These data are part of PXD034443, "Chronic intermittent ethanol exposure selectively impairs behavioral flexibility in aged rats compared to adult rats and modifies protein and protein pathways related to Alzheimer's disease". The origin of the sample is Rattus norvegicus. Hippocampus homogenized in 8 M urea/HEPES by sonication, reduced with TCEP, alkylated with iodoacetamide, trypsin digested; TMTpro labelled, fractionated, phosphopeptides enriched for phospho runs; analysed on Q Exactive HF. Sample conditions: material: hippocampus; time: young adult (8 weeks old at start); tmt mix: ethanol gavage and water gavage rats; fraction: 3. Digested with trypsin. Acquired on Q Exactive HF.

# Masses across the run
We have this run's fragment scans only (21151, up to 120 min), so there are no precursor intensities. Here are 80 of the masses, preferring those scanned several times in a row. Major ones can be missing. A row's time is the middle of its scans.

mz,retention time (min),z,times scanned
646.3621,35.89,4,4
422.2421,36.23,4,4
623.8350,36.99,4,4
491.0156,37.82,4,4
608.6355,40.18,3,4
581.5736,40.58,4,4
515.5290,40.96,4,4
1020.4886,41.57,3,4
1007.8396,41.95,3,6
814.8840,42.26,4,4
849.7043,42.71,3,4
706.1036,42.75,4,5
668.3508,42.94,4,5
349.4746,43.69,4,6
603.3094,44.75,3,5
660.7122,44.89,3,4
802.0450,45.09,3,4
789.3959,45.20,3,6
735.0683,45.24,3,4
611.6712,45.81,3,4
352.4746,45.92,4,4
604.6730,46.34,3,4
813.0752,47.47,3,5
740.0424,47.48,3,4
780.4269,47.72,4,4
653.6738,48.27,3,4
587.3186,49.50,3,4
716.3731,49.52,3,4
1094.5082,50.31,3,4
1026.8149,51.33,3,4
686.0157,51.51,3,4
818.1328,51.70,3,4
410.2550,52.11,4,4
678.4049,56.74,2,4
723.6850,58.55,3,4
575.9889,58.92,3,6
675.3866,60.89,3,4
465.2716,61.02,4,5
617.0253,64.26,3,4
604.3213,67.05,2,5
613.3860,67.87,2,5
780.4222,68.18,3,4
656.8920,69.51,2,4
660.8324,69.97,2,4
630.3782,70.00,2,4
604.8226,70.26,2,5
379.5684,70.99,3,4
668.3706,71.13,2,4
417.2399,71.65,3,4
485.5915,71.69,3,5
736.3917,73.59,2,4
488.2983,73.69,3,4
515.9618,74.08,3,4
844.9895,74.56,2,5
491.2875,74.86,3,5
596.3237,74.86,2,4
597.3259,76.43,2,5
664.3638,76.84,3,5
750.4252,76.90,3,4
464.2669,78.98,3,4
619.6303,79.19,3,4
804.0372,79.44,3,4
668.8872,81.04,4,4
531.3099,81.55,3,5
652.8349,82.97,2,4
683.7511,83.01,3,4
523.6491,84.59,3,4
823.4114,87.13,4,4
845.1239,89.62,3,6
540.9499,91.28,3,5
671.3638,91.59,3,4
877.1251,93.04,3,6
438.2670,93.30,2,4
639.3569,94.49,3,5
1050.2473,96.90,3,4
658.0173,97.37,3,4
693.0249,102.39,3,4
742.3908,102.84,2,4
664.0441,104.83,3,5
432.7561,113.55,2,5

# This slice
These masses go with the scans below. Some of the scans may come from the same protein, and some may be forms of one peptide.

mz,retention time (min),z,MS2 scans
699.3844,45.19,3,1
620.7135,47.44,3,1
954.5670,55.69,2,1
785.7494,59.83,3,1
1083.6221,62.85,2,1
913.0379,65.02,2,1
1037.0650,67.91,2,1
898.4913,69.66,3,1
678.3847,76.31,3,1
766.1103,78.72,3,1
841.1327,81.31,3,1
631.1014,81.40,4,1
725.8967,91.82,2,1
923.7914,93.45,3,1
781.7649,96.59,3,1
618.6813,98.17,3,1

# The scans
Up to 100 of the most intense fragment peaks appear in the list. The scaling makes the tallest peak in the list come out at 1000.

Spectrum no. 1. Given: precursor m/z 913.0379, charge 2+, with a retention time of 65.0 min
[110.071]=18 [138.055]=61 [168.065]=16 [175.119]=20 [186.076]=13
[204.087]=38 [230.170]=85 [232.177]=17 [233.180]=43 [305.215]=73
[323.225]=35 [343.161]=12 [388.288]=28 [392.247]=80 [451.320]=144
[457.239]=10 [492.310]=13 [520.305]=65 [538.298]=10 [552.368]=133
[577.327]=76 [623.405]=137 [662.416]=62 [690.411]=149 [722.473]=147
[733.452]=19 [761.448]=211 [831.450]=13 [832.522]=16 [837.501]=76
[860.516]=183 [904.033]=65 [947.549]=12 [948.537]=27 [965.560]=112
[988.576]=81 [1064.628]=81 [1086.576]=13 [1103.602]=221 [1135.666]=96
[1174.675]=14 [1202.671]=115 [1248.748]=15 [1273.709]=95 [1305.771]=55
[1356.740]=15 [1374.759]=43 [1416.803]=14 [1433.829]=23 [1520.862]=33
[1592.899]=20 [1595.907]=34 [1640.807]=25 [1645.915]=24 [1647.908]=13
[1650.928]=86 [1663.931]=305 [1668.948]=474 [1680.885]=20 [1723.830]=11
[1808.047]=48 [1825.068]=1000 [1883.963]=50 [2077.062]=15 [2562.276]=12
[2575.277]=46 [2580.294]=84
Ions assigned: 1825.068 parent, 1103.602 b8, 761.448 b5, 860.516 b6, 690.411 b4, 722.473 y4, 451.320 y1, 623.405 y3, 552.368 y2, 1202.671 b9, 965.560 y6, 1135.666 y8, 1273.709 b10, 1064.628 y7, 988.576 b7, 392.247 b1, 577.327 b3, 837.501 y5, 305.215 tag ion, 520.305 b2, 904.033 parent-H2O++, 662.416 a4, 1305.771 y10, 1374.759 b11, 948.537 y6-NH3, 1433.829 y11, 733.452 a5, 832.522 a6, 1248.748 y9, 1356.740 b11-H2O, 1174.675 a9, 1416.803 y11-NH3, 1086.576 b8-NH3, 492.310 a2, 343.161 int(VQD), 947.549 y6-H2O
Matches:
#1 [TMTpro]-SQGLAVQDVATK[TMTpro] - 99%
Protein: AarF domain containing kinase 5 (Adck5, G3V9I7)

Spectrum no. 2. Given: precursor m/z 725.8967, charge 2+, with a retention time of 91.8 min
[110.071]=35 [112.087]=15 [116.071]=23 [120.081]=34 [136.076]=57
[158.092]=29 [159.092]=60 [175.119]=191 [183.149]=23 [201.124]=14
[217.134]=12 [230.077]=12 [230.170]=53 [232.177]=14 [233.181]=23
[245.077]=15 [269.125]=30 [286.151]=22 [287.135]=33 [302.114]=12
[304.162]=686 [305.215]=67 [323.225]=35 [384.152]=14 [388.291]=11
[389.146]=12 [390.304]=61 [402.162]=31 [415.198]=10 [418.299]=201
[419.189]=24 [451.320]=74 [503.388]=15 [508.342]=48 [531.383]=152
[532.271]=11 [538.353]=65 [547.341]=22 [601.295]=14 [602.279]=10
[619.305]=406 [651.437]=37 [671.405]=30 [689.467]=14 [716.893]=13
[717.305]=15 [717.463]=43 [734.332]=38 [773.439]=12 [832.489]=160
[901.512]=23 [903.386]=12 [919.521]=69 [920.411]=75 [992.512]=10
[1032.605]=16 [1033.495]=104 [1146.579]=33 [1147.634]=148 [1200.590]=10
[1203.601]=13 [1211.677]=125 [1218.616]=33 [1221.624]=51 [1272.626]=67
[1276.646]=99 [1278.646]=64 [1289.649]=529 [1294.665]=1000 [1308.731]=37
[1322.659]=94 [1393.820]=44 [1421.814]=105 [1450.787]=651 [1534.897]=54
Ions assigned: 304.162 y2, 1450.787 parent, 619.305 y5, 418.299 b1, 175.119 y1, 832.489 b4, 531.383 b2, 1147.634 b7, 1033.495 y8, 920.411 y7, 919.521 b5, 305.215 tag ion, 390.304 a1, 159.092 immonium W, 717.463 b3, 734.332 y6, 287.135 y2-NH3, 402.162 y3-NH3, 158.092 y1-NH3, 419.189 y3, 901.512 b5-H2O, 286.151 y2-H2O, 1032.605 b6, 112.087 immonium R-NH3, 717.305 y6-NH3, 503.388 a2, 245.077 int(DE), 601.295 y5-H2O, 689.467 a3, 201.124 int(SL), 716.893 parent-H2O++, 302.114 int(WD), 389.146 int(WDS), 903.386 y7-NH3, 532.271 y4, 415.198 int(IWD), 602.279 y5-NH3
Matches:
#1 [TMTpro]-LIWDSLDER - 99%
Protein: Dystonin (Dst, A0A8I5ZQD4)

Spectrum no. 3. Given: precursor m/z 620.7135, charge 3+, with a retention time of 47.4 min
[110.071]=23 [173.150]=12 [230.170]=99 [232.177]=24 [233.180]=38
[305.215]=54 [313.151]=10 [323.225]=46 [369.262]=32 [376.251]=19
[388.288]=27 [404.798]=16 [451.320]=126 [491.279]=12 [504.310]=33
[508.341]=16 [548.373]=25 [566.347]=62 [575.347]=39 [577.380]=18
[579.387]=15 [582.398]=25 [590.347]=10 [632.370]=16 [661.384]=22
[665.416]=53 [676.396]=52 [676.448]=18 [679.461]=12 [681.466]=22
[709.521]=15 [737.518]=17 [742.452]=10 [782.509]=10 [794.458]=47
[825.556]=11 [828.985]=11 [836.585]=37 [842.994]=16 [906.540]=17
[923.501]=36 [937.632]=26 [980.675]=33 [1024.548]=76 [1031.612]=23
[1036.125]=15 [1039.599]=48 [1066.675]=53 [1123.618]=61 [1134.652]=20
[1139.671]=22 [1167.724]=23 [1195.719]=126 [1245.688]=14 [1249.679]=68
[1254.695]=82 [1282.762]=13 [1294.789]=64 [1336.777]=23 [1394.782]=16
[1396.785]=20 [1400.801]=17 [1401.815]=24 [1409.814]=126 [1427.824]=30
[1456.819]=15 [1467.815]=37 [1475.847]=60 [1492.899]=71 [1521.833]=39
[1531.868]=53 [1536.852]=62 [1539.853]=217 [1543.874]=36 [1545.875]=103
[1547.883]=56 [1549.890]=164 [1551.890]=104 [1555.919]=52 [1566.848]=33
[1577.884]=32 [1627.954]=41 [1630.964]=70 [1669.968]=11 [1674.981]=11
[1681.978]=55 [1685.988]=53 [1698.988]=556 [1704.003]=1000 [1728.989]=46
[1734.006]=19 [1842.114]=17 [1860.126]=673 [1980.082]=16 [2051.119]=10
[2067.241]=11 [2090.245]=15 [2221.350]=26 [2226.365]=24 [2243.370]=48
Ions assigned: 1860.126 parent, 451.320 y1, 1409.814 b7, 1195.719 b5, 1024.548 y6, 1294.789 b6, 566.347 y2, 1123.618 y7, 305.215 tag ion, 1066.675 b4, 665.416 y3, 794.458 y4, 836.585 b2, 923.501 y5, 369.262 b1++, 937.632 b3, 1167.724 a5, 737.518 b1, 709.521 a1
Matches:
#1 [TMTpro]-K[TMTpro]VTEEVDK[TMTpro] - 99%
Protein: Dystonin (Dst, A0A8I5ZQD4)

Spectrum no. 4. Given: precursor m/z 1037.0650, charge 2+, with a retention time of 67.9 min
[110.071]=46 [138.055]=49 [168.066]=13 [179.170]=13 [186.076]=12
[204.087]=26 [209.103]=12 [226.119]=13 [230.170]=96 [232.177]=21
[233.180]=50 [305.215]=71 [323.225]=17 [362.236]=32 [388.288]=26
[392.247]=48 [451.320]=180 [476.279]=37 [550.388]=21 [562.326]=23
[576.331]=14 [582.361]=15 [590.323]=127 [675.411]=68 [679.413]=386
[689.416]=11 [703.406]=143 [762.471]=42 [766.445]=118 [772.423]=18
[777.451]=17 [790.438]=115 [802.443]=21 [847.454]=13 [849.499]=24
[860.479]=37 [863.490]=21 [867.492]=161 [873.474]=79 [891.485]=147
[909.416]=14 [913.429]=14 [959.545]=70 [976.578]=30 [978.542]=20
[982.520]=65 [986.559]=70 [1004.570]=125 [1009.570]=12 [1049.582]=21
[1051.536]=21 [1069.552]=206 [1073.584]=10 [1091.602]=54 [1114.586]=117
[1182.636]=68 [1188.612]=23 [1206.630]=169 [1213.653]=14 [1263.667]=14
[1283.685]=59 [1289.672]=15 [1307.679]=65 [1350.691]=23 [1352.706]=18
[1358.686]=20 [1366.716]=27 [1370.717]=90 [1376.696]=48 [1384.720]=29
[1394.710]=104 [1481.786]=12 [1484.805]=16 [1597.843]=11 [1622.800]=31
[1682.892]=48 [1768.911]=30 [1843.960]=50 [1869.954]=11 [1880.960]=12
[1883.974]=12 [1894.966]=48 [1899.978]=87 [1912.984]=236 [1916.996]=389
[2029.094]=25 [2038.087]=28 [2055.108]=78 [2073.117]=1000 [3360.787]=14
Ions assigned: 2073.117 parent, 679.413 y3, 1069.552 y7, 451.320 y1, 1206.630 b9, 867.492 y5, 891.485 b6, 703.406 b4, 590.323 b3, 1004.570 b7, 766.445 y4, 790.438 b5, 1394.710 b11, 1370.717 y10, 873.474 b6-H2O, 305.215 tag ion, 986.559 b7-H2O, 1182.636 y8, 675.411 a4, 982.520 y6, 1307.679 b10, 1283.685 y9, 1091.602 b8, 1376.696 b11-H2O, 476.279 b2, 362.236 b1, 1622.800 b13, 976.578 a7, 1366.716 a11, 562.326 a3, 1188.612 b9-H2O, 863.490 a6, 1051.536 y7-H2O, 1352.706 y10-H2O, 772.423 b5-H2O, 1289.672 b10-H2O, 582.361 y2, 1597.843 y12, 1073.584 b8-H2O
Matches:
#1 [TMTpro]-GNNLSTISDTSPMK[TMTpro] - 99%
Protein: Voltage-dependent P/Q-type calcium channel subunit alpha-1A (Cacna1a, P54282)

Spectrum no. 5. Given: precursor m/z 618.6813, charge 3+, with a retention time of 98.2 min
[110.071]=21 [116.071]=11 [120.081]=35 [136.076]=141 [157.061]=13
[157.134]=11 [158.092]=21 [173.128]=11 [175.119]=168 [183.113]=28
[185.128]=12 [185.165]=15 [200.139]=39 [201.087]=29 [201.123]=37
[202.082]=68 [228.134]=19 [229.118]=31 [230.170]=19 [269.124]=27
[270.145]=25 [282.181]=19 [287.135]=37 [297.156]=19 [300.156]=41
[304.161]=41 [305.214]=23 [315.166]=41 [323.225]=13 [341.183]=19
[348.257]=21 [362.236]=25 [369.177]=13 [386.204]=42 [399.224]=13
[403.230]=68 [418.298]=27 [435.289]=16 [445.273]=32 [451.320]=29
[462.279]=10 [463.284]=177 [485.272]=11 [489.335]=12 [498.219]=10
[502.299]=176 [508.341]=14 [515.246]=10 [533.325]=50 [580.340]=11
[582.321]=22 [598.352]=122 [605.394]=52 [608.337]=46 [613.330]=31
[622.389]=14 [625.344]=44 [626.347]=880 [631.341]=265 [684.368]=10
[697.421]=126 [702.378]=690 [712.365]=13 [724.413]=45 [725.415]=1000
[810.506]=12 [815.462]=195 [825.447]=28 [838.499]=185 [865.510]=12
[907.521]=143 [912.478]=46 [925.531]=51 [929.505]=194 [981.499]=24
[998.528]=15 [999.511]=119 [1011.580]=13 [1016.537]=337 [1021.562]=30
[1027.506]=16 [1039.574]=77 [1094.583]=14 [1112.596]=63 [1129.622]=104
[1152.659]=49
Ions assigned: 725.415 b4, 626.347 b3, 702.378 y6, 1016.537 y9, 631.341 y5, 815.462 y7, 929.505 y8, 838.499 b5, 463.284 b2, 502.299 y4, 175.119 y1, 907.521 b6-H2O, 136.076 immonium Y, 697.421 a4, 598.352 a3, 999.511 y9-NH3, 1129.622 y10, 1039.574 b7, 403.230 y3, 202.082 int(SN), 1112.596 y10-NH3, 925.531 b6, 1152.659 b8, 912.478 y8-NH3, 608.337 b3-H2O, 386.204 y3-NH3, 304.161 y2, 300.156 int(AEV), 315.166 int(LSN), 200.139 int(NL-CO), 201.123 int(LS), 287.135 y2-NH3, 445.273 b2-H2O, 229.118 int(EV), 613.330 y5-H2O, 1021.562 b7-H2O, 201.087 int(AE), 183.113 int(LS-H2O), 362.236 b1, 305.214 tag ion, 158.092 y1-NH3, 297.156 int(LSN-H2O), 228.134 int(NL), 435.289 a2, 998.528 y9-H2O, 1011.580 a7, 399.224 int(AEVV), 810.506 a5, 185.128 int(LA), 173.128 int(LS-CO), 485.272 y4-NH3, 157.134 int(LA-CO), 684.368 y6-H2O
Matches:
#1 [TMTpro]-GTYVLSNLAEVVER - 99%
Protein: F-box protein 22 (Fbxo22, Q32Q88)

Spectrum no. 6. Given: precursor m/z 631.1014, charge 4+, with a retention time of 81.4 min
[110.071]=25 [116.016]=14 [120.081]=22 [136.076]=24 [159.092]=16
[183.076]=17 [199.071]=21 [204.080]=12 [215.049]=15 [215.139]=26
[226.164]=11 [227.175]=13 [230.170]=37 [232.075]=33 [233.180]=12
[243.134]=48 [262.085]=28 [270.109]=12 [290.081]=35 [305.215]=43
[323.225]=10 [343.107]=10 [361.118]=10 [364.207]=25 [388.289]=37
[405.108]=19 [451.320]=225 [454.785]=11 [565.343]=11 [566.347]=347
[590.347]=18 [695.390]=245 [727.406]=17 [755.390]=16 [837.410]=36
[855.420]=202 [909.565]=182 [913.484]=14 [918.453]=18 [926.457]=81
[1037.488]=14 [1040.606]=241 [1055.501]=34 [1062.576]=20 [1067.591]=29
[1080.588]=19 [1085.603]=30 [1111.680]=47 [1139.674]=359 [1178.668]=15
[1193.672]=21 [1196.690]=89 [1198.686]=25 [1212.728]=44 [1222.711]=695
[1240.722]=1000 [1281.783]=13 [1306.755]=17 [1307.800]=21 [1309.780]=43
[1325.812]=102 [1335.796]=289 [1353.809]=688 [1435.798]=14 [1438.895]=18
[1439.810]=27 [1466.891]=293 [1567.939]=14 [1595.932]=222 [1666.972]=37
Ions assigned: 1240.722 b6, 1222.711 b6-H2O, 1353.809 b7, 1139.674 b5, 566.347 y2, 1466.891 b8, 1335.796 b7-H2O, 695.390 y3, 1040.606 b4, 451.320 y1, 1595.932 b9, 855.420 y4, 909.565 b3, 1325.812 a7, 926.457 y5, 243.134 int(LE), 1111.680 a5, 1212.728 a6, 305.215 tag ion, 1666.972 b10, 837.410 y4-H2O, 290.081 int(C[Carbamidomethyl]E), 1055.501 y6, 232.075 int(AC[Carbamidomethyl]), 262.085 int(C[Carbamidomethyl]E-CO), 215.139 int(TI), 405.108 int(C[Carbamidomethyl]ED), 1438.895 a8, 1567.939 a9, 1037.488 y6-H2O, 227.175 int(IL), 204.080 int(AC[Carbamidomethyl]-CO), 226.164 y1++, 343.107 int(EAC[Carbamidomethyl]-H2O), 361.118 int(EAC[Carbamidomethyl])
Matches:
#1 [TMTpro]-K[TMTpro]GDMVTILEAC[Carbamidomethyl]EDK[TMTpro] - 99%
Protein: Megakaryocyte-associated tyrosine-protein kinase (Matk, P41243)

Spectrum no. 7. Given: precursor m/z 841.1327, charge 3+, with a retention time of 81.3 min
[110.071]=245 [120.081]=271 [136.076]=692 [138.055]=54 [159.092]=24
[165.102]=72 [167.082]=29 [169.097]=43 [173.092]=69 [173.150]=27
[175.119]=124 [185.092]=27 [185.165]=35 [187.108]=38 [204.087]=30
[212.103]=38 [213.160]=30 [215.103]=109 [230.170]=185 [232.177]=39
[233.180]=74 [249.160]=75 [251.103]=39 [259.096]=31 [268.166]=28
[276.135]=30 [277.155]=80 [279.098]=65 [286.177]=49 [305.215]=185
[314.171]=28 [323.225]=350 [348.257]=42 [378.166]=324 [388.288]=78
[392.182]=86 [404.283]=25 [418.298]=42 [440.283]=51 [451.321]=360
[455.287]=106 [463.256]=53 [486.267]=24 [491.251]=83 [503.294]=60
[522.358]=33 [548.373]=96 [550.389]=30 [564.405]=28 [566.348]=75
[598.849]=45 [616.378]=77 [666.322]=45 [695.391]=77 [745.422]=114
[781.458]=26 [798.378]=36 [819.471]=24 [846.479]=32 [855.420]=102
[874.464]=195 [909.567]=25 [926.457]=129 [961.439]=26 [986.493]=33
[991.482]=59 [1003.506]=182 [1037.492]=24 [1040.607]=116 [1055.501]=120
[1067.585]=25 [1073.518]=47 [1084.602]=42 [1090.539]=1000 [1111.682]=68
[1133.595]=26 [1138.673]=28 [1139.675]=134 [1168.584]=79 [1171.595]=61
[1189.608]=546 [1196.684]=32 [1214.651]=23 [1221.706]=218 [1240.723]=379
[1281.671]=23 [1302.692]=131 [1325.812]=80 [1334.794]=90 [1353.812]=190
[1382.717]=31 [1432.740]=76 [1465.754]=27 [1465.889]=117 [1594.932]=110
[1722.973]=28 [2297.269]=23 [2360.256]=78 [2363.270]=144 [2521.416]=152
The same neutral mass as scan 6, in a different charge state and at about the same time. Recurring here: that scan's b6, b7, y1, y2, y3, y4, y5 and y6.
Ions assigned: 1240.723 b6, 451.321 y1, 1353.812 b7, 305.215 tag ion, 1139.675 b5, 926.457 y5, 1055.501 y6, 1040.607 b4, 455.287 b3++, 855.420 y4, 1325.812 a7, 1168.584 y7, 695.391 y3, 566.348 y2, 1111.682 a5, 1382.717 y9, 909.567 b3, 1037.492 y6-H2O, 1281.671 y8
Matches:
#1 [TMTpro]-K[TMTpro]GDMVTILEAC[Carbamidomethyl]EDK[TMTpro] - 99%
Protein: Megakaryocyte-associated tyrosine-protein kinase (Matk, P41243)

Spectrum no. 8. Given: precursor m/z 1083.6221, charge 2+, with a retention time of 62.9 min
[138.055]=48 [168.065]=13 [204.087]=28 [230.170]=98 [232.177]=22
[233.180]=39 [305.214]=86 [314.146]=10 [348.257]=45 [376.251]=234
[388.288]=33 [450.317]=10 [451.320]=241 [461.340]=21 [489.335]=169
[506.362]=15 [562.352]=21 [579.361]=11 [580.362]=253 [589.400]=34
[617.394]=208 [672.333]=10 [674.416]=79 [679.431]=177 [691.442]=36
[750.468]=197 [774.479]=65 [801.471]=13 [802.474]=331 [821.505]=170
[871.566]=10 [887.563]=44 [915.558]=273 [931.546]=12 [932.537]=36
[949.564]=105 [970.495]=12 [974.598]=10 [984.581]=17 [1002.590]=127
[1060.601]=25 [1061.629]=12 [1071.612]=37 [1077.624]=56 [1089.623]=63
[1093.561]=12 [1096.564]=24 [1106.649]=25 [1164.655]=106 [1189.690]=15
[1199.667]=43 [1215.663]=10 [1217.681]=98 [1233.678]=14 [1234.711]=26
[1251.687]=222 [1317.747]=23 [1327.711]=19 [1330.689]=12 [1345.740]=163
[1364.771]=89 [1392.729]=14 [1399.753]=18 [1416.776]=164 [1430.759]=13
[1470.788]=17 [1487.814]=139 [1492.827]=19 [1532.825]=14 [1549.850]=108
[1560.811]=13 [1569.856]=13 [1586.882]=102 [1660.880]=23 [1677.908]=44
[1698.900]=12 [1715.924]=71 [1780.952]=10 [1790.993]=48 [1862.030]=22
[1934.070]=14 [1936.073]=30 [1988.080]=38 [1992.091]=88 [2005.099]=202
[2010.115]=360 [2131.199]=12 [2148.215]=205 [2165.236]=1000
Ions assigned: 802.474 b5, 915.558 b6, 580.362 y2, 451.320 y1, 376.251 b1, 1251.687 y9, 617.394 b3, 750.468 y4, 679.431 y3, 821.505 y5, 489.335 b2, 1416.776 b11, 1345.740 b10, 1487.814 b12, 1002.590 b7, 1549.850 y12, 1164.655 y8, 949.564 y6, 1586.882 b13, 1217.681 b9, 1364.771 y10, 305.214 tag ion, 674.416 b4, 1715.924 b14, 774.479 a5, 1089.623 b8, 1077.624 y7, 1790.993 y14, 348.257 a1, 887.563 a6, 1677.908 y13, 1199.667 b9-H2O, 1071.612 b8-H2O, 932.537 y6-NH3, 589.400 a3, 1060.601 y7-NH3, 1317.747 a10, 1660.880 y13-NH3, 461.340 a2, 562.352 y2-H2O, 1492.827 y11, 1399.753 b11-NH3, 1470.788 b12-NH3, 984.581 b7-H2O, 1189.690 a9, 1233.678 y9-H2O, 1532.825 y12-NH3, 1569.856 b13-NH3, 1061.629 a8, 1698.900 b14-NH3, 931.546 y6-H2O, 314.146 int(QGQ), 974.598 a7
Matches:
#1 [TMTpro]-ALQGQISSQQAAVEK[TMTpro] - 99%
Protein: Dystonin (Dst, A0A8I5ZQD4)

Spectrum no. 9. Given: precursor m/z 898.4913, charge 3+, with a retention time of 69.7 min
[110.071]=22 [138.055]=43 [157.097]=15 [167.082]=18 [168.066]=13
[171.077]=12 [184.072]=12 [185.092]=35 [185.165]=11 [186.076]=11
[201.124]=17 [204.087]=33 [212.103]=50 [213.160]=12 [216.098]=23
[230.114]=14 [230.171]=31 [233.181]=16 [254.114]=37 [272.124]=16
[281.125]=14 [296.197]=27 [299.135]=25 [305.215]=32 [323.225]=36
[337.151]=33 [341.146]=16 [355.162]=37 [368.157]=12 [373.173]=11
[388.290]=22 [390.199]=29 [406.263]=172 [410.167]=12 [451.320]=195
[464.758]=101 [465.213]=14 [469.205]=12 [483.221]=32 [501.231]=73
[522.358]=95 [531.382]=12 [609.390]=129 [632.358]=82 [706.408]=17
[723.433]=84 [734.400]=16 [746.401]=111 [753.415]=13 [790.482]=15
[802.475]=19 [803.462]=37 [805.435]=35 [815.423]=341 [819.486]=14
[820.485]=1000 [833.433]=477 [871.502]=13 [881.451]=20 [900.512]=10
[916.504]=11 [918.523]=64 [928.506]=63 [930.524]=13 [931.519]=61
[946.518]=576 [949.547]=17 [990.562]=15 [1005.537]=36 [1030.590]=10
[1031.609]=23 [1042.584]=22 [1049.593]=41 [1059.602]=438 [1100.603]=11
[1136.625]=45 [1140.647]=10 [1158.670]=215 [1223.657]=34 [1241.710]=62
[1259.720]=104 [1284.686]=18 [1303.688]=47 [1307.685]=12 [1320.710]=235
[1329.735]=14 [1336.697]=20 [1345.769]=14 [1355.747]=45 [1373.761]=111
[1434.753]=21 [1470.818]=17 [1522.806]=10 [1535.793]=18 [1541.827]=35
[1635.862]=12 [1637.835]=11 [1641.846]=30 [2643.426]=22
Ions assigned: 820.485 y5, 946.518 b6, 833.433 b5, 1059.602 b7, 815.423 b5-H2O, 1320.710 y10, 1158.670 b8, 451.320 y1, 406.263 b1, 609.390 y3, 746.401 b4, 1373.761 b10, 1259.720 b9, 522.358 y2, 723.433 y4, 632.358 b3, 501.231 int(PSSTQ), 918.523 a6, 928.506 b6-H2O, 1241.710 b9-H2O, 931.519 y6-NH3, 212.103 int(NP), 1303.688 y10-NH3, 1355.747 b10-H2O, 1136.625 y8, 1049.593 y7, 803.462 y5-NH3, 254.114 int(PSS-H2O), 805.435 a5, 185.092 int(PS), 1223.657 y9, 305.215 tag ion, 296.197 y3-H2O++, 299.135 int(NPS), 216.098 int(TN), 1031.609 a7, 1042.584 b7-NH3, 1434.753 y11, 802.475 y5-H2O, 1535.793 y12, 167.082 int(PS-H2O), 706.408 y4-NH3, 201.124 int(SL), 1470.818 b11, 341.146 int(PEN), 272.124 int(PSS), 157.097 int(PS-CO), 281.125 int(NPS-H2O), 1345.769 a10, 230.114 int(TQ), 213.160 int(IV), 373.173 int(PSST), 185.165 int(IV-CO)
Matches:
#1 [TMTpro]-TPENSLIVTNPSSTQPNSAK[TMTpro] - 99%
Protein: Voltage-dependent P/Q-type calcium channel subunit alpha-1A (Cacna1a, P54282)

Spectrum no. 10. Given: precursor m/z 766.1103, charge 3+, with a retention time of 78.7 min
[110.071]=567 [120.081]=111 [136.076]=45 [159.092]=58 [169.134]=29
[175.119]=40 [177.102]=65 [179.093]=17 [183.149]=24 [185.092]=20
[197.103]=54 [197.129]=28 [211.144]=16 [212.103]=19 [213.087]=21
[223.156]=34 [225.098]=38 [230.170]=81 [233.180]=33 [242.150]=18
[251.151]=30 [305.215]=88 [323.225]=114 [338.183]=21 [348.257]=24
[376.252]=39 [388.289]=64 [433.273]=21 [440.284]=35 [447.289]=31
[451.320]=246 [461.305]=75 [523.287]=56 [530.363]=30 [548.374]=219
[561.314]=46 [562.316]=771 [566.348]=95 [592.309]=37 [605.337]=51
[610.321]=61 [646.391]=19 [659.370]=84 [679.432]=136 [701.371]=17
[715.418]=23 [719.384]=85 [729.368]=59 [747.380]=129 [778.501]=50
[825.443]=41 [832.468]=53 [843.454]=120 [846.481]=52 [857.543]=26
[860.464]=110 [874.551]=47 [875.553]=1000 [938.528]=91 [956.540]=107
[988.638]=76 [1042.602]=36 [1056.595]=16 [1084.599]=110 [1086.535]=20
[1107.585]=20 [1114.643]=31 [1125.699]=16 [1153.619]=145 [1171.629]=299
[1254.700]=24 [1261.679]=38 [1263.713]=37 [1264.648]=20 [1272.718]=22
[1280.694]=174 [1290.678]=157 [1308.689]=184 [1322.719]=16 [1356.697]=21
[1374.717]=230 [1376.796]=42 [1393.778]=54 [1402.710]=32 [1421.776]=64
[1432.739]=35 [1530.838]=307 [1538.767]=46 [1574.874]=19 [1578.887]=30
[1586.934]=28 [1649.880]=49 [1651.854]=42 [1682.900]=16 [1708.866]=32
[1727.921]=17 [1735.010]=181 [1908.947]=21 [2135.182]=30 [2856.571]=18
Ions assigned: 875.553 y5, 562.316 b3, 110.071 immonium H, 1171.629 b9, 451.320 y1, 1308.689 b10, 1735.010 y13, 1280.694 a10, 1290.678 b10-H2O, 1153.619 b9-H2O, 679.432 y3, 843.454 b6, 1084.599 b8, 956.540 b7, 566.348 y2, 938.528 b7-H2O, 305.215 tag ion, 659.370 b4, 988.638 y6, 1421.776 b11, 610.321 int(PPSLQS), 523.287 int(PPSLQ), 1393.778 a11, 197.103 int(SH-CO), 778.501 y4, 825.443 b6-H2O, 376.252 b1, 225.098 int(SH), 223.156 int(HI-CO), 447.289 b2, 251.151 int(HI), 169.134 int(PV-CO), 197.129 int(PV), 857.543 y5-H2O, 183.149 int(IP-CO), 348.257 a1, 338.183 int(SHI), 213.087 int(DP), 185.092 int(PS), 242.150 int(LQ), 1056.595 a8, 211.144 int(IP), 1125.699 y7
Matches:
#1 [TMTpro]-AADPPSLQSHIPVLDK[TMTpro] - 99%
Protein: Dystonin (Dst, A0A8I5ZQD4)

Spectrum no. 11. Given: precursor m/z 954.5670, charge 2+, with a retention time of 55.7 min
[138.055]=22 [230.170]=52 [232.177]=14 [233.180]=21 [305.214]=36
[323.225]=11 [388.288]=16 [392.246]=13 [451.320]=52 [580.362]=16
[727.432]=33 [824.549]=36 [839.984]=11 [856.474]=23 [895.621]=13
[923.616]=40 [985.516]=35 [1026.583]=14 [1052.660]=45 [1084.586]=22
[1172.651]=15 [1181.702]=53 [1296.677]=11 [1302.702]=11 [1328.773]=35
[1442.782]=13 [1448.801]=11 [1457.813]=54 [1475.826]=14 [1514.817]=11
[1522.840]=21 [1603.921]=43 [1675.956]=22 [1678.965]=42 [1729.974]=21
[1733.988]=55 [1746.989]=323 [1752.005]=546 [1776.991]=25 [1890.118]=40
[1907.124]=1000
Ions assigned: 1457.813 b7, 1181.702 b5, 451.320 y1, 1052.660 b4, 923.616 b3, 824.549 b2, 305.214 tag ion, 1328.773 b6, 985.516 y5, 727.432 y3, 856.474 y4, 1084.586 y6, 580.362 y2, 392.246 b1, 895.621 a3
Matches:
#1 [TMTpro]-SK[TMTpro]VEEFEK[TMTpro] - 99%
Protein: Dystonin (Dst, A0A8I5ZQD4)

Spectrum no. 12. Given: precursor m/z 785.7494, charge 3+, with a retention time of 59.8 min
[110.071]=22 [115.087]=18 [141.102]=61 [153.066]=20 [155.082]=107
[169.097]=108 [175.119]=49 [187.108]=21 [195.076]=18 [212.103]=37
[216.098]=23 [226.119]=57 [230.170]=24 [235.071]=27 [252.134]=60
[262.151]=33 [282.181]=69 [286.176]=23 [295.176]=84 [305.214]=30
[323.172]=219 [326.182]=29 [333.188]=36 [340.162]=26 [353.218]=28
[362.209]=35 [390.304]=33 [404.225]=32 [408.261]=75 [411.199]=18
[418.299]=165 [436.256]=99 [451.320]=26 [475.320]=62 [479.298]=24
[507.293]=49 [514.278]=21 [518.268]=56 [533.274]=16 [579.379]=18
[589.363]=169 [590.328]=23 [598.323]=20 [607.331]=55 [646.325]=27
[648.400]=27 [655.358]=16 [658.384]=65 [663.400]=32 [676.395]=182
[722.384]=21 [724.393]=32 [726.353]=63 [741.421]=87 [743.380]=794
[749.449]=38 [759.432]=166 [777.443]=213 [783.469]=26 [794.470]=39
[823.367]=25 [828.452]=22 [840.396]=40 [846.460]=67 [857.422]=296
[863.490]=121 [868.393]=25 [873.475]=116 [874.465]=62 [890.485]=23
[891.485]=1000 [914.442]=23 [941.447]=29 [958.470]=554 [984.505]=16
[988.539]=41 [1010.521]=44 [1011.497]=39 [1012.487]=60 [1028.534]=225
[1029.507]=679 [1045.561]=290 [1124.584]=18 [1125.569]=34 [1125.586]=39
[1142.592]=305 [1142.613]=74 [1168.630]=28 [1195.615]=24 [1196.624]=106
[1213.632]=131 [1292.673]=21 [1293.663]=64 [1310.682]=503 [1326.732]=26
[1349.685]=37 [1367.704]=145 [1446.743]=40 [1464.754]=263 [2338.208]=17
Ions assigned: 891.485 b6, 743.380 y7, 1029.507 y10, 958.470 y9, 1310.682 y13, 1142.592 y11, 857.422 y8, 1045.561 b8, 1464.754 y15, 1028.534 b8-NH3, 323.172 int(PGPA), 777.443 b5, 676.395 b4, 589.363 b3, 759.432 b5-H2O, 418.299 b1, 1367.704 y14, 863.490 a6, 873.475 b6-H2O, 169.097 int(PA), 155.082 int(PG), 1196.624 b10-NH3, 436.256 int(PGPAL), 1142.613 b9, 282.181 int(PAL), 658.384 b4-H2O, 1293.663 y13-NH3, 726.353 y7-NH3, 475.320 b2, 874.465 b6-NH3, 141.102 int(PA-CO), 1012.487 y10-NH3, 252.134 int(PGP), 226.119 int(PQ), 518.268 y5, 175.119 y1, 507.293 int(PGPALA), 988.539 b7, 840.396 y8-NH3, 1446.743 y15-H2O, 1125.586 b9-NH3, 1011.497 y10-H2O, 749.449 a5, 1349.685 y14-H2O, 212.103 int(NP), 333.188 y3, 1125.569 y11-NH3, 262.151 y2, 390.304 a1, 404.225 y4, 305.214 tag ion, 941.447 y9-NH3, 353.218 int(PALA), 646.325 y6, 648.400 a4, 1326.732 b11, 340.162 int(NPQ), 216.098 int(TN), 286.176 int(LAT), 1292.673 y13-H2O, 411.199 int(PQNA)
Matches:
#1 [TMTpro]-IGNSTNPGPALATNPQNAASR - 99%
Protein: Voltage-dependent P/Q-type calcium channel subunit alpha-1A (Cacna1a, P54282)

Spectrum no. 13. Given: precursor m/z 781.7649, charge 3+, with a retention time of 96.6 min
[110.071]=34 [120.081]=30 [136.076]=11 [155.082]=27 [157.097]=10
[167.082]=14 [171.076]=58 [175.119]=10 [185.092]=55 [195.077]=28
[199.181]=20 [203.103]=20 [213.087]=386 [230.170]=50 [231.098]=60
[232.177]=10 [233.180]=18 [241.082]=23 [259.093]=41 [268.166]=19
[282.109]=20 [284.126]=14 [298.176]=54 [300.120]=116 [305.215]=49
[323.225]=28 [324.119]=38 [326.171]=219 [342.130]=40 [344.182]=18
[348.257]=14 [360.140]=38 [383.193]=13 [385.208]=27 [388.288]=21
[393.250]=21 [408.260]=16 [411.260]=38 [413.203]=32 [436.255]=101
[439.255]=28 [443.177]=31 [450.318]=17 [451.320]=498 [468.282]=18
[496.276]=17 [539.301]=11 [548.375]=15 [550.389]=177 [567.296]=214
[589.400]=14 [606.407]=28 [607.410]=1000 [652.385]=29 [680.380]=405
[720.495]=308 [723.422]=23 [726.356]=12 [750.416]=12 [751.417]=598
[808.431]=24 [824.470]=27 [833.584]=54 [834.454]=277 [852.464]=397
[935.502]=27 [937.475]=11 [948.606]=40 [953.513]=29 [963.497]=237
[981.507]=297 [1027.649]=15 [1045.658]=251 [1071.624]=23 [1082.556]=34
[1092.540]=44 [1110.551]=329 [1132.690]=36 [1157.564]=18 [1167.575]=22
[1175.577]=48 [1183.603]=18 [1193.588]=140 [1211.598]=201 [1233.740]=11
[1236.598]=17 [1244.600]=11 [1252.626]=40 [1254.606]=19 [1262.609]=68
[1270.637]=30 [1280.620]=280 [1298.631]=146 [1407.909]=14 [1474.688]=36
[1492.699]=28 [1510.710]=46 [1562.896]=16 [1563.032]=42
Ions assigned: 607.410 y3, 751.417 b4, 451.320 y1, 680.380 b3, 852.464 b5, 213.087 int(PD), 1110.551 b7, 720.495 y4, 981.507 b6, 1280.620 b9-H2O, 834.454 b5-H2O, 1045.658 y7, 963.497 b6-H2O, 326.171 int(PDL), 567.296 b2, 1211.598 b8, 550.389 y2, 1298.631 b9, 1193.588 b8-H2O, 300.120 int(SPD), 436.255 b1, 231.098 int(TE), 185.092 int(SP), 833.584 y5, 305.215 tag ion, 1510.710 b11, 1092.540 b7-H2O, 259.093 int(EE), 948.606 y6, 342.130 int(TEE-H2O), 360.140 int(TEE), 1132.690 y8, 1082.556 a7, 413.203 int(SPDL), 1270.637 a9, 652.385 a3, 953.513 a6, 1492.699 b11-H2O, 439.255 int(PDLI), 824.470 a5, 241.082 int(EE-H2O), 723.422 a4, 203.103 int(TE-CO), 282.109 int(SPD-H2O), 1183.603 a8, 496.276 int(PDLIG), 408.260 a1, 1027.649 y7-H2O, 167.082 int(SP-H2O), 589.400 y3-H2O, 539.301 a2, 1233.740 y9, 157.097 int(GV)
Matches:
#1 [TMTpro]-MMLATEETSPDLIGVK[TMTpro] - 99%
Protein: Dystonin (Dst, A0A8I5ZQD4)

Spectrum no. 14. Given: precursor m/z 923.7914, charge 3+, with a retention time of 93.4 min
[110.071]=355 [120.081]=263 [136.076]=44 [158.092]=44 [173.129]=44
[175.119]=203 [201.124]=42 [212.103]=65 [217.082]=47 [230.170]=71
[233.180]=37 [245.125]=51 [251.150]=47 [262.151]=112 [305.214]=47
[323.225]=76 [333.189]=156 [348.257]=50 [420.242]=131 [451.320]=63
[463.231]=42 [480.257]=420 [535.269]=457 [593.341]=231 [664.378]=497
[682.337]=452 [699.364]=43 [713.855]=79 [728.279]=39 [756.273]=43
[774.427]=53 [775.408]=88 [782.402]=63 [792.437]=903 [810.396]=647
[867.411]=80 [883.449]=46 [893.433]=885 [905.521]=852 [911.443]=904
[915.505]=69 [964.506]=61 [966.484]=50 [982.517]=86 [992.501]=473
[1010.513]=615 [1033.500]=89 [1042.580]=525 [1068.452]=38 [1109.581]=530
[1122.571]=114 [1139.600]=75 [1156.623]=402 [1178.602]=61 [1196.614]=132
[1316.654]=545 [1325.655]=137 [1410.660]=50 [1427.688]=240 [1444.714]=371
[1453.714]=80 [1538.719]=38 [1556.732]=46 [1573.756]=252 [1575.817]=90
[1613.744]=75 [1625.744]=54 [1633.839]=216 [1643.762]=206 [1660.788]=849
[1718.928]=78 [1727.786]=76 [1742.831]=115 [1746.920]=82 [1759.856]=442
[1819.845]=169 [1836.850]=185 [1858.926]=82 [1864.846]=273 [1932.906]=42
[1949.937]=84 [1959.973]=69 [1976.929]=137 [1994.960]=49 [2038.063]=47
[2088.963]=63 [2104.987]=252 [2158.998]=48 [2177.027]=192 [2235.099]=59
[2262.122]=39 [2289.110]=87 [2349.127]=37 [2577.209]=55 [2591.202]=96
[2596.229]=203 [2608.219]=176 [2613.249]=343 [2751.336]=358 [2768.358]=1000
Ions assigned: 911.443 b5, 792.437 y7, 893.433 b5-H2O, 905.521 y8, 1660.788 y14, 810.396 b4, 1010.513 b6, 1316.654 y11, 1109.581 b7, 1042.580 y9, 664.378 y6, 992.501 b6-H2O, 535.269 b2, 682.337 b3, 1759.856 y15, 480.257 y4, 1156.623 y10, 1444.714 y12, 110.071 immonium H, 1864.846 b13, 120.081 immonium F, 1573.756 y13, 1427.688 y12-NH3, 593.341 y5, 1643.762 y14-NH3, 175.119 y1, 2177.027 b16, 1836.850 a13, 333.189 y3, 1325.655 b9, 1196.614 b8, 420.242 b1, 1742.831 y15-NH3, 262.151 y2, 775.408 y7-NH3, 982.517 a6, 1858.926 y16, 1453.714 b10, 713.855 y12-H2O++, 1727.786 b12, 1139.600 y10-NH3, 1613.744 b11, 1959.973 y17, 782.402 a4, 2088.963 b15-NH3, 1178.602 b8-H2O, 2235.099 y19, 774.427 y7-H2O, 245.125 y2-NH3, 251.150 int(HL), 217.082 int(SE), 305.214 tag ion, 883.449 a5, 1556.732 y13-NH3, 158.092 y1-NH3, 173.129 int(TV-CO), 463.231 y4-NH3, 201.124 int(TV)
Matches:
#1 [TMTpro]-DDFQTVVSEQC[Carbamidomethyl]NHLQAIFASR - 99%
Protein: Glypican 4 (Gpc4, Q642B0)

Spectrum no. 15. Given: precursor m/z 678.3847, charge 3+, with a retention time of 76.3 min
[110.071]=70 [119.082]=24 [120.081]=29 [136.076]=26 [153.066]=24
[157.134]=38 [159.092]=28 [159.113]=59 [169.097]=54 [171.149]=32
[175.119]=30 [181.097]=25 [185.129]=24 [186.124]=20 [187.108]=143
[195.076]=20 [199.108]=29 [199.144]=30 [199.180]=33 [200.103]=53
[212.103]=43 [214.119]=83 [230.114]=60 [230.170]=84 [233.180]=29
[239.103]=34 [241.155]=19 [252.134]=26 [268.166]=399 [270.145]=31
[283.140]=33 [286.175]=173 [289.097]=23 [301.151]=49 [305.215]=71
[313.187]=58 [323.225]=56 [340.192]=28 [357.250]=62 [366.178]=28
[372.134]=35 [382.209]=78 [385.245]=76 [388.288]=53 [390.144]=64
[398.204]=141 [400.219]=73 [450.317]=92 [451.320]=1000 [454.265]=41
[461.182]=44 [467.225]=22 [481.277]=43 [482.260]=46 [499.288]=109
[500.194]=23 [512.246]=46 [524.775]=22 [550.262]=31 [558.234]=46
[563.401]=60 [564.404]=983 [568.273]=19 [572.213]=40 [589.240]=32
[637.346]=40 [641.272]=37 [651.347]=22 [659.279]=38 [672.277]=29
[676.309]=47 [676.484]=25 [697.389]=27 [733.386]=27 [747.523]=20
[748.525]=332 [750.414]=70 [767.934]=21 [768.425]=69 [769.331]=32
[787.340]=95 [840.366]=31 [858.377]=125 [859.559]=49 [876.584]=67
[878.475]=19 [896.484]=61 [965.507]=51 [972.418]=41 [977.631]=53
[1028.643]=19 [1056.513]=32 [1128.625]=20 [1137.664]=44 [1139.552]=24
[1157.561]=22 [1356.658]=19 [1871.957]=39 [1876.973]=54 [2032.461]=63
Ions assigned: 451.320 y1, 564.404 y2, 268.166 b3-H2O, 748.525 y4, 286.175 b3, 187.108 b2, 398.204 int(PTAQ), 499.288 b5, 214.119 int(VN), 385.245 b4, 400.219 int(SVVN), 305.215 tag ion, 750.414 b8-H2O, 768.425 b8, 876.584 y5, 390.144 int(QC[Carbamidomethyl]T), 357.250 a4, 896.484 b9, 230.114 int(TQ), 159.113 a2, 313.187 int(VVN), 169.097 b2-H2O, 200.103 int(AQ), 977.631 y6, 301.151 int(TAQ), 859.559 y5-NH3, 558.234 int(PTAQC[Carbamidomethyl]), 482.260 b5-NH3, 1137.664 y7, 461.182 int(TAQC[Carbamidomethyl]), 212.103 int(NP), 481.277 b5-H2O, 659.279 int(PTAQC[Carbamidomethyl]T), 157.134 int(AL-CO), 372.134 int(QC[Carbamidomethyl]T-H2O), 283.140 int(TAQ-H2O), 171.149 int(VV-CO), 1056.513 b10, 270.145 int(PTA), 199.144 int(VV), 199.108 int(PT), 697.389 b7, 252.134 int(PTA-H2O), 181.097 int(PT-H2O), 1139.552 b11-H2O, 185.129 int(AL), 289.097 int(QC[Carbamidomethyl]), 1157.561 b11, 767.934 y11++, 186.124 int(VN-CO), 1356.658 b13, 878.475 b9-H2O
Matches:
#1 VSVVNPTAQC[Carbamidomethyl]TQALLK[TMTpro] - 99%
Protein: Glypican 4 (Gpc4, Q642B0)

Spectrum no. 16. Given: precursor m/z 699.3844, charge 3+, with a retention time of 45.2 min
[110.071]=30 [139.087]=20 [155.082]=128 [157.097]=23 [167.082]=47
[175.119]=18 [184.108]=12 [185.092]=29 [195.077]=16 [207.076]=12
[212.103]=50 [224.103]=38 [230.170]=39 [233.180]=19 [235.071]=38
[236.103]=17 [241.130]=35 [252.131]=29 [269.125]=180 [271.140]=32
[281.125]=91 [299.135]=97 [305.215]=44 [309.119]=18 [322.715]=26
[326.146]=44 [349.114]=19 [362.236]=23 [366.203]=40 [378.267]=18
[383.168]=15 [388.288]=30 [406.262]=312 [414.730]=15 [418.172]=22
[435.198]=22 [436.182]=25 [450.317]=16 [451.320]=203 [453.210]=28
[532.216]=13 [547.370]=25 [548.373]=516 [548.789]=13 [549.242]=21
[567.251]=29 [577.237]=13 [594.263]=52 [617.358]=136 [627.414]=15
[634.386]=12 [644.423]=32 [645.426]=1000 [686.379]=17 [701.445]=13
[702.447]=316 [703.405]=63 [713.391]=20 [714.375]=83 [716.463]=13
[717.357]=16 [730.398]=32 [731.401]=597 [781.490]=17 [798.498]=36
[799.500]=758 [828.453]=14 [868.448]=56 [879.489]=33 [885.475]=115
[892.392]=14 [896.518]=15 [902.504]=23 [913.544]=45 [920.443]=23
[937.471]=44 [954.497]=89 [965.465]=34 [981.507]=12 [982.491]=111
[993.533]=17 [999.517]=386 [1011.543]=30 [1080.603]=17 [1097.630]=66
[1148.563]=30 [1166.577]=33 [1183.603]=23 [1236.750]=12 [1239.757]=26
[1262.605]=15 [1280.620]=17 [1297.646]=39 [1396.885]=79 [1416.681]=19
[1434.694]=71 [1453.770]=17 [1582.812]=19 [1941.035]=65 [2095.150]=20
Ions assigned: 645.426 y3, 799.500 y5, 731.401 b4, 548.373 y2, 999.517 b7, 702.447 y4, 406.262 b1, 451.320 y1, 269.125 int(NPG), 617.358 b3, 155.082 int(PG), 885.475 b6, 982.491 b7-NH3, 299.135 int(NPS), 281.125 int(NPS-H2O), 714.375 b4-NH3, 1434.694 b12-NH3, 1097.630 y8, 703.405 a4, 868.448 b6-NH3, 594.263 int(PNNPGN), 212.103 int(PN), 167.082 int(PS-H2O), 913.544 y6, 305.215 tag ion, 326.146 int(PNN), 1297.646 b10, 1166.577 b9-NH3, 567.251 int(PGNPSN), 185.092 int(PS), 453.210 int(PGNPS), 157.097 int(PS-CO), 1183.603 b9, 713.391 b4-H2O, 378.267 a1, 1080.603 y8-NH3, 1280.620 b10-NH3, 627.414 y3-H2O, 896.518 y6-NH3, 383.168 int(NNPG), 828.453 b5, 184.108 int(PN-CO), 981.507 b7-H2O
Matches:
#1 [TMTpro]-TPNNPGNPSNPGPPK[TMTpro] - 99%
Protein: Voltage-dependent P/Q-type calcium channel subunit alpha-1A (Cacna1a, P54282)

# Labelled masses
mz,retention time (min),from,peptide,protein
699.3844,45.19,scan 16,[TMTpro]-TPNNPGNPSNPGPPK[TMTpro],Cacna1a
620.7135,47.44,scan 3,[TMTpro]-K[TMTpro]VTEEVDK[TMTpro],Dst
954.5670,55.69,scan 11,[TMTpro]-SK[TMTpro]VEEFEK[TMTpro],Dst
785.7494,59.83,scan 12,[TMTpro]-IGNSTNPGPALATNPQNAASR,Cacna1a
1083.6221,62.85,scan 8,[TMTpro]-ALQGQISSQQAAVEK[TMTpro],Dst
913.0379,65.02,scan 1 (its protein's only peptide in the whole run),[TMTpro]-SQGLAVQDVATK[TMTpro],Adck5 (rests on one peptide)
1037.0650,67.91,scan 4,[TMTpro]-GNNLSTISDTSPMK[TMTpro],Cacna1a
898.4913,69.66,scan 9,[TMTpro]-TPENSLIVTNPSSTQPNSAK[TMTpro],Cacna1a
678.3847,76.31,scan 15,VSVVNPTAQC[Carbamidomethyl]TQALLK[TMTpro],Gpc4
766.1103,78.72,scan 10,[TMTpro]-AADPPSLQSHIPVLDK[TMTpro],Dst
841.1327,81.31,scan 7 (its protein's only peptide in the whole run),[TMTpro]-K[TMTpro]GDMVTILEAC[Carbamidomethyl]EDK[TMTpro],Matk (rests on one peptide)
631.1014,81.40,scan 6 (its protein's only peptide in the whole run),[TMTpro]-K[TMTpro]GDMVTILEAC[Carbamidomethyl]EDK[TMTpro],Matk (rests on one peptide)
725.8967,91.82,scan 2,[TMTpro]-LIWDSLDER,Dst
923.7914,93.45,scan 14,[TMTpro]-DDFQTVVSEQC[Carbamidomethyl]NHLQAIFASR,Gpc4
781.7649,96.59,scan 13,[TMTpro]-MMLATEETSPDLIGVK[TMTpro],Dst
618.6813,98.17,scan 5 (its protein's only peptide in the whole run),[TMTpro]-GTYVLSNLAEVVER,Fbxo22 (rests on one peptide)

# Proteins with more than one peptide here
- Scans 2, 3, 8, 10, 11 and 13: 6 peptides of Dystonin (Dst, A0A8I5ZQD4). These scans cover residues 4184-4198, 4359-4366, 5330-5345, 6430-6437, 6449-6457 and 7194-7209 of its 7701 residues.
- Scans 4, 9, 12 and 16: 4 peptides of Voltage-dependent P/Q-type calcium channel subunit alpha-1A (Cacna1a, P54282). These scans cover residues 1055-1075, 1077-1111 and 2061-2074 of its 2212 residues.
- Scans 14 and 15: 2 peptides of Glypican 4 (Gpc4, Q642B0). These scans cover residues 81-101 and 235-250 of its 557 residues.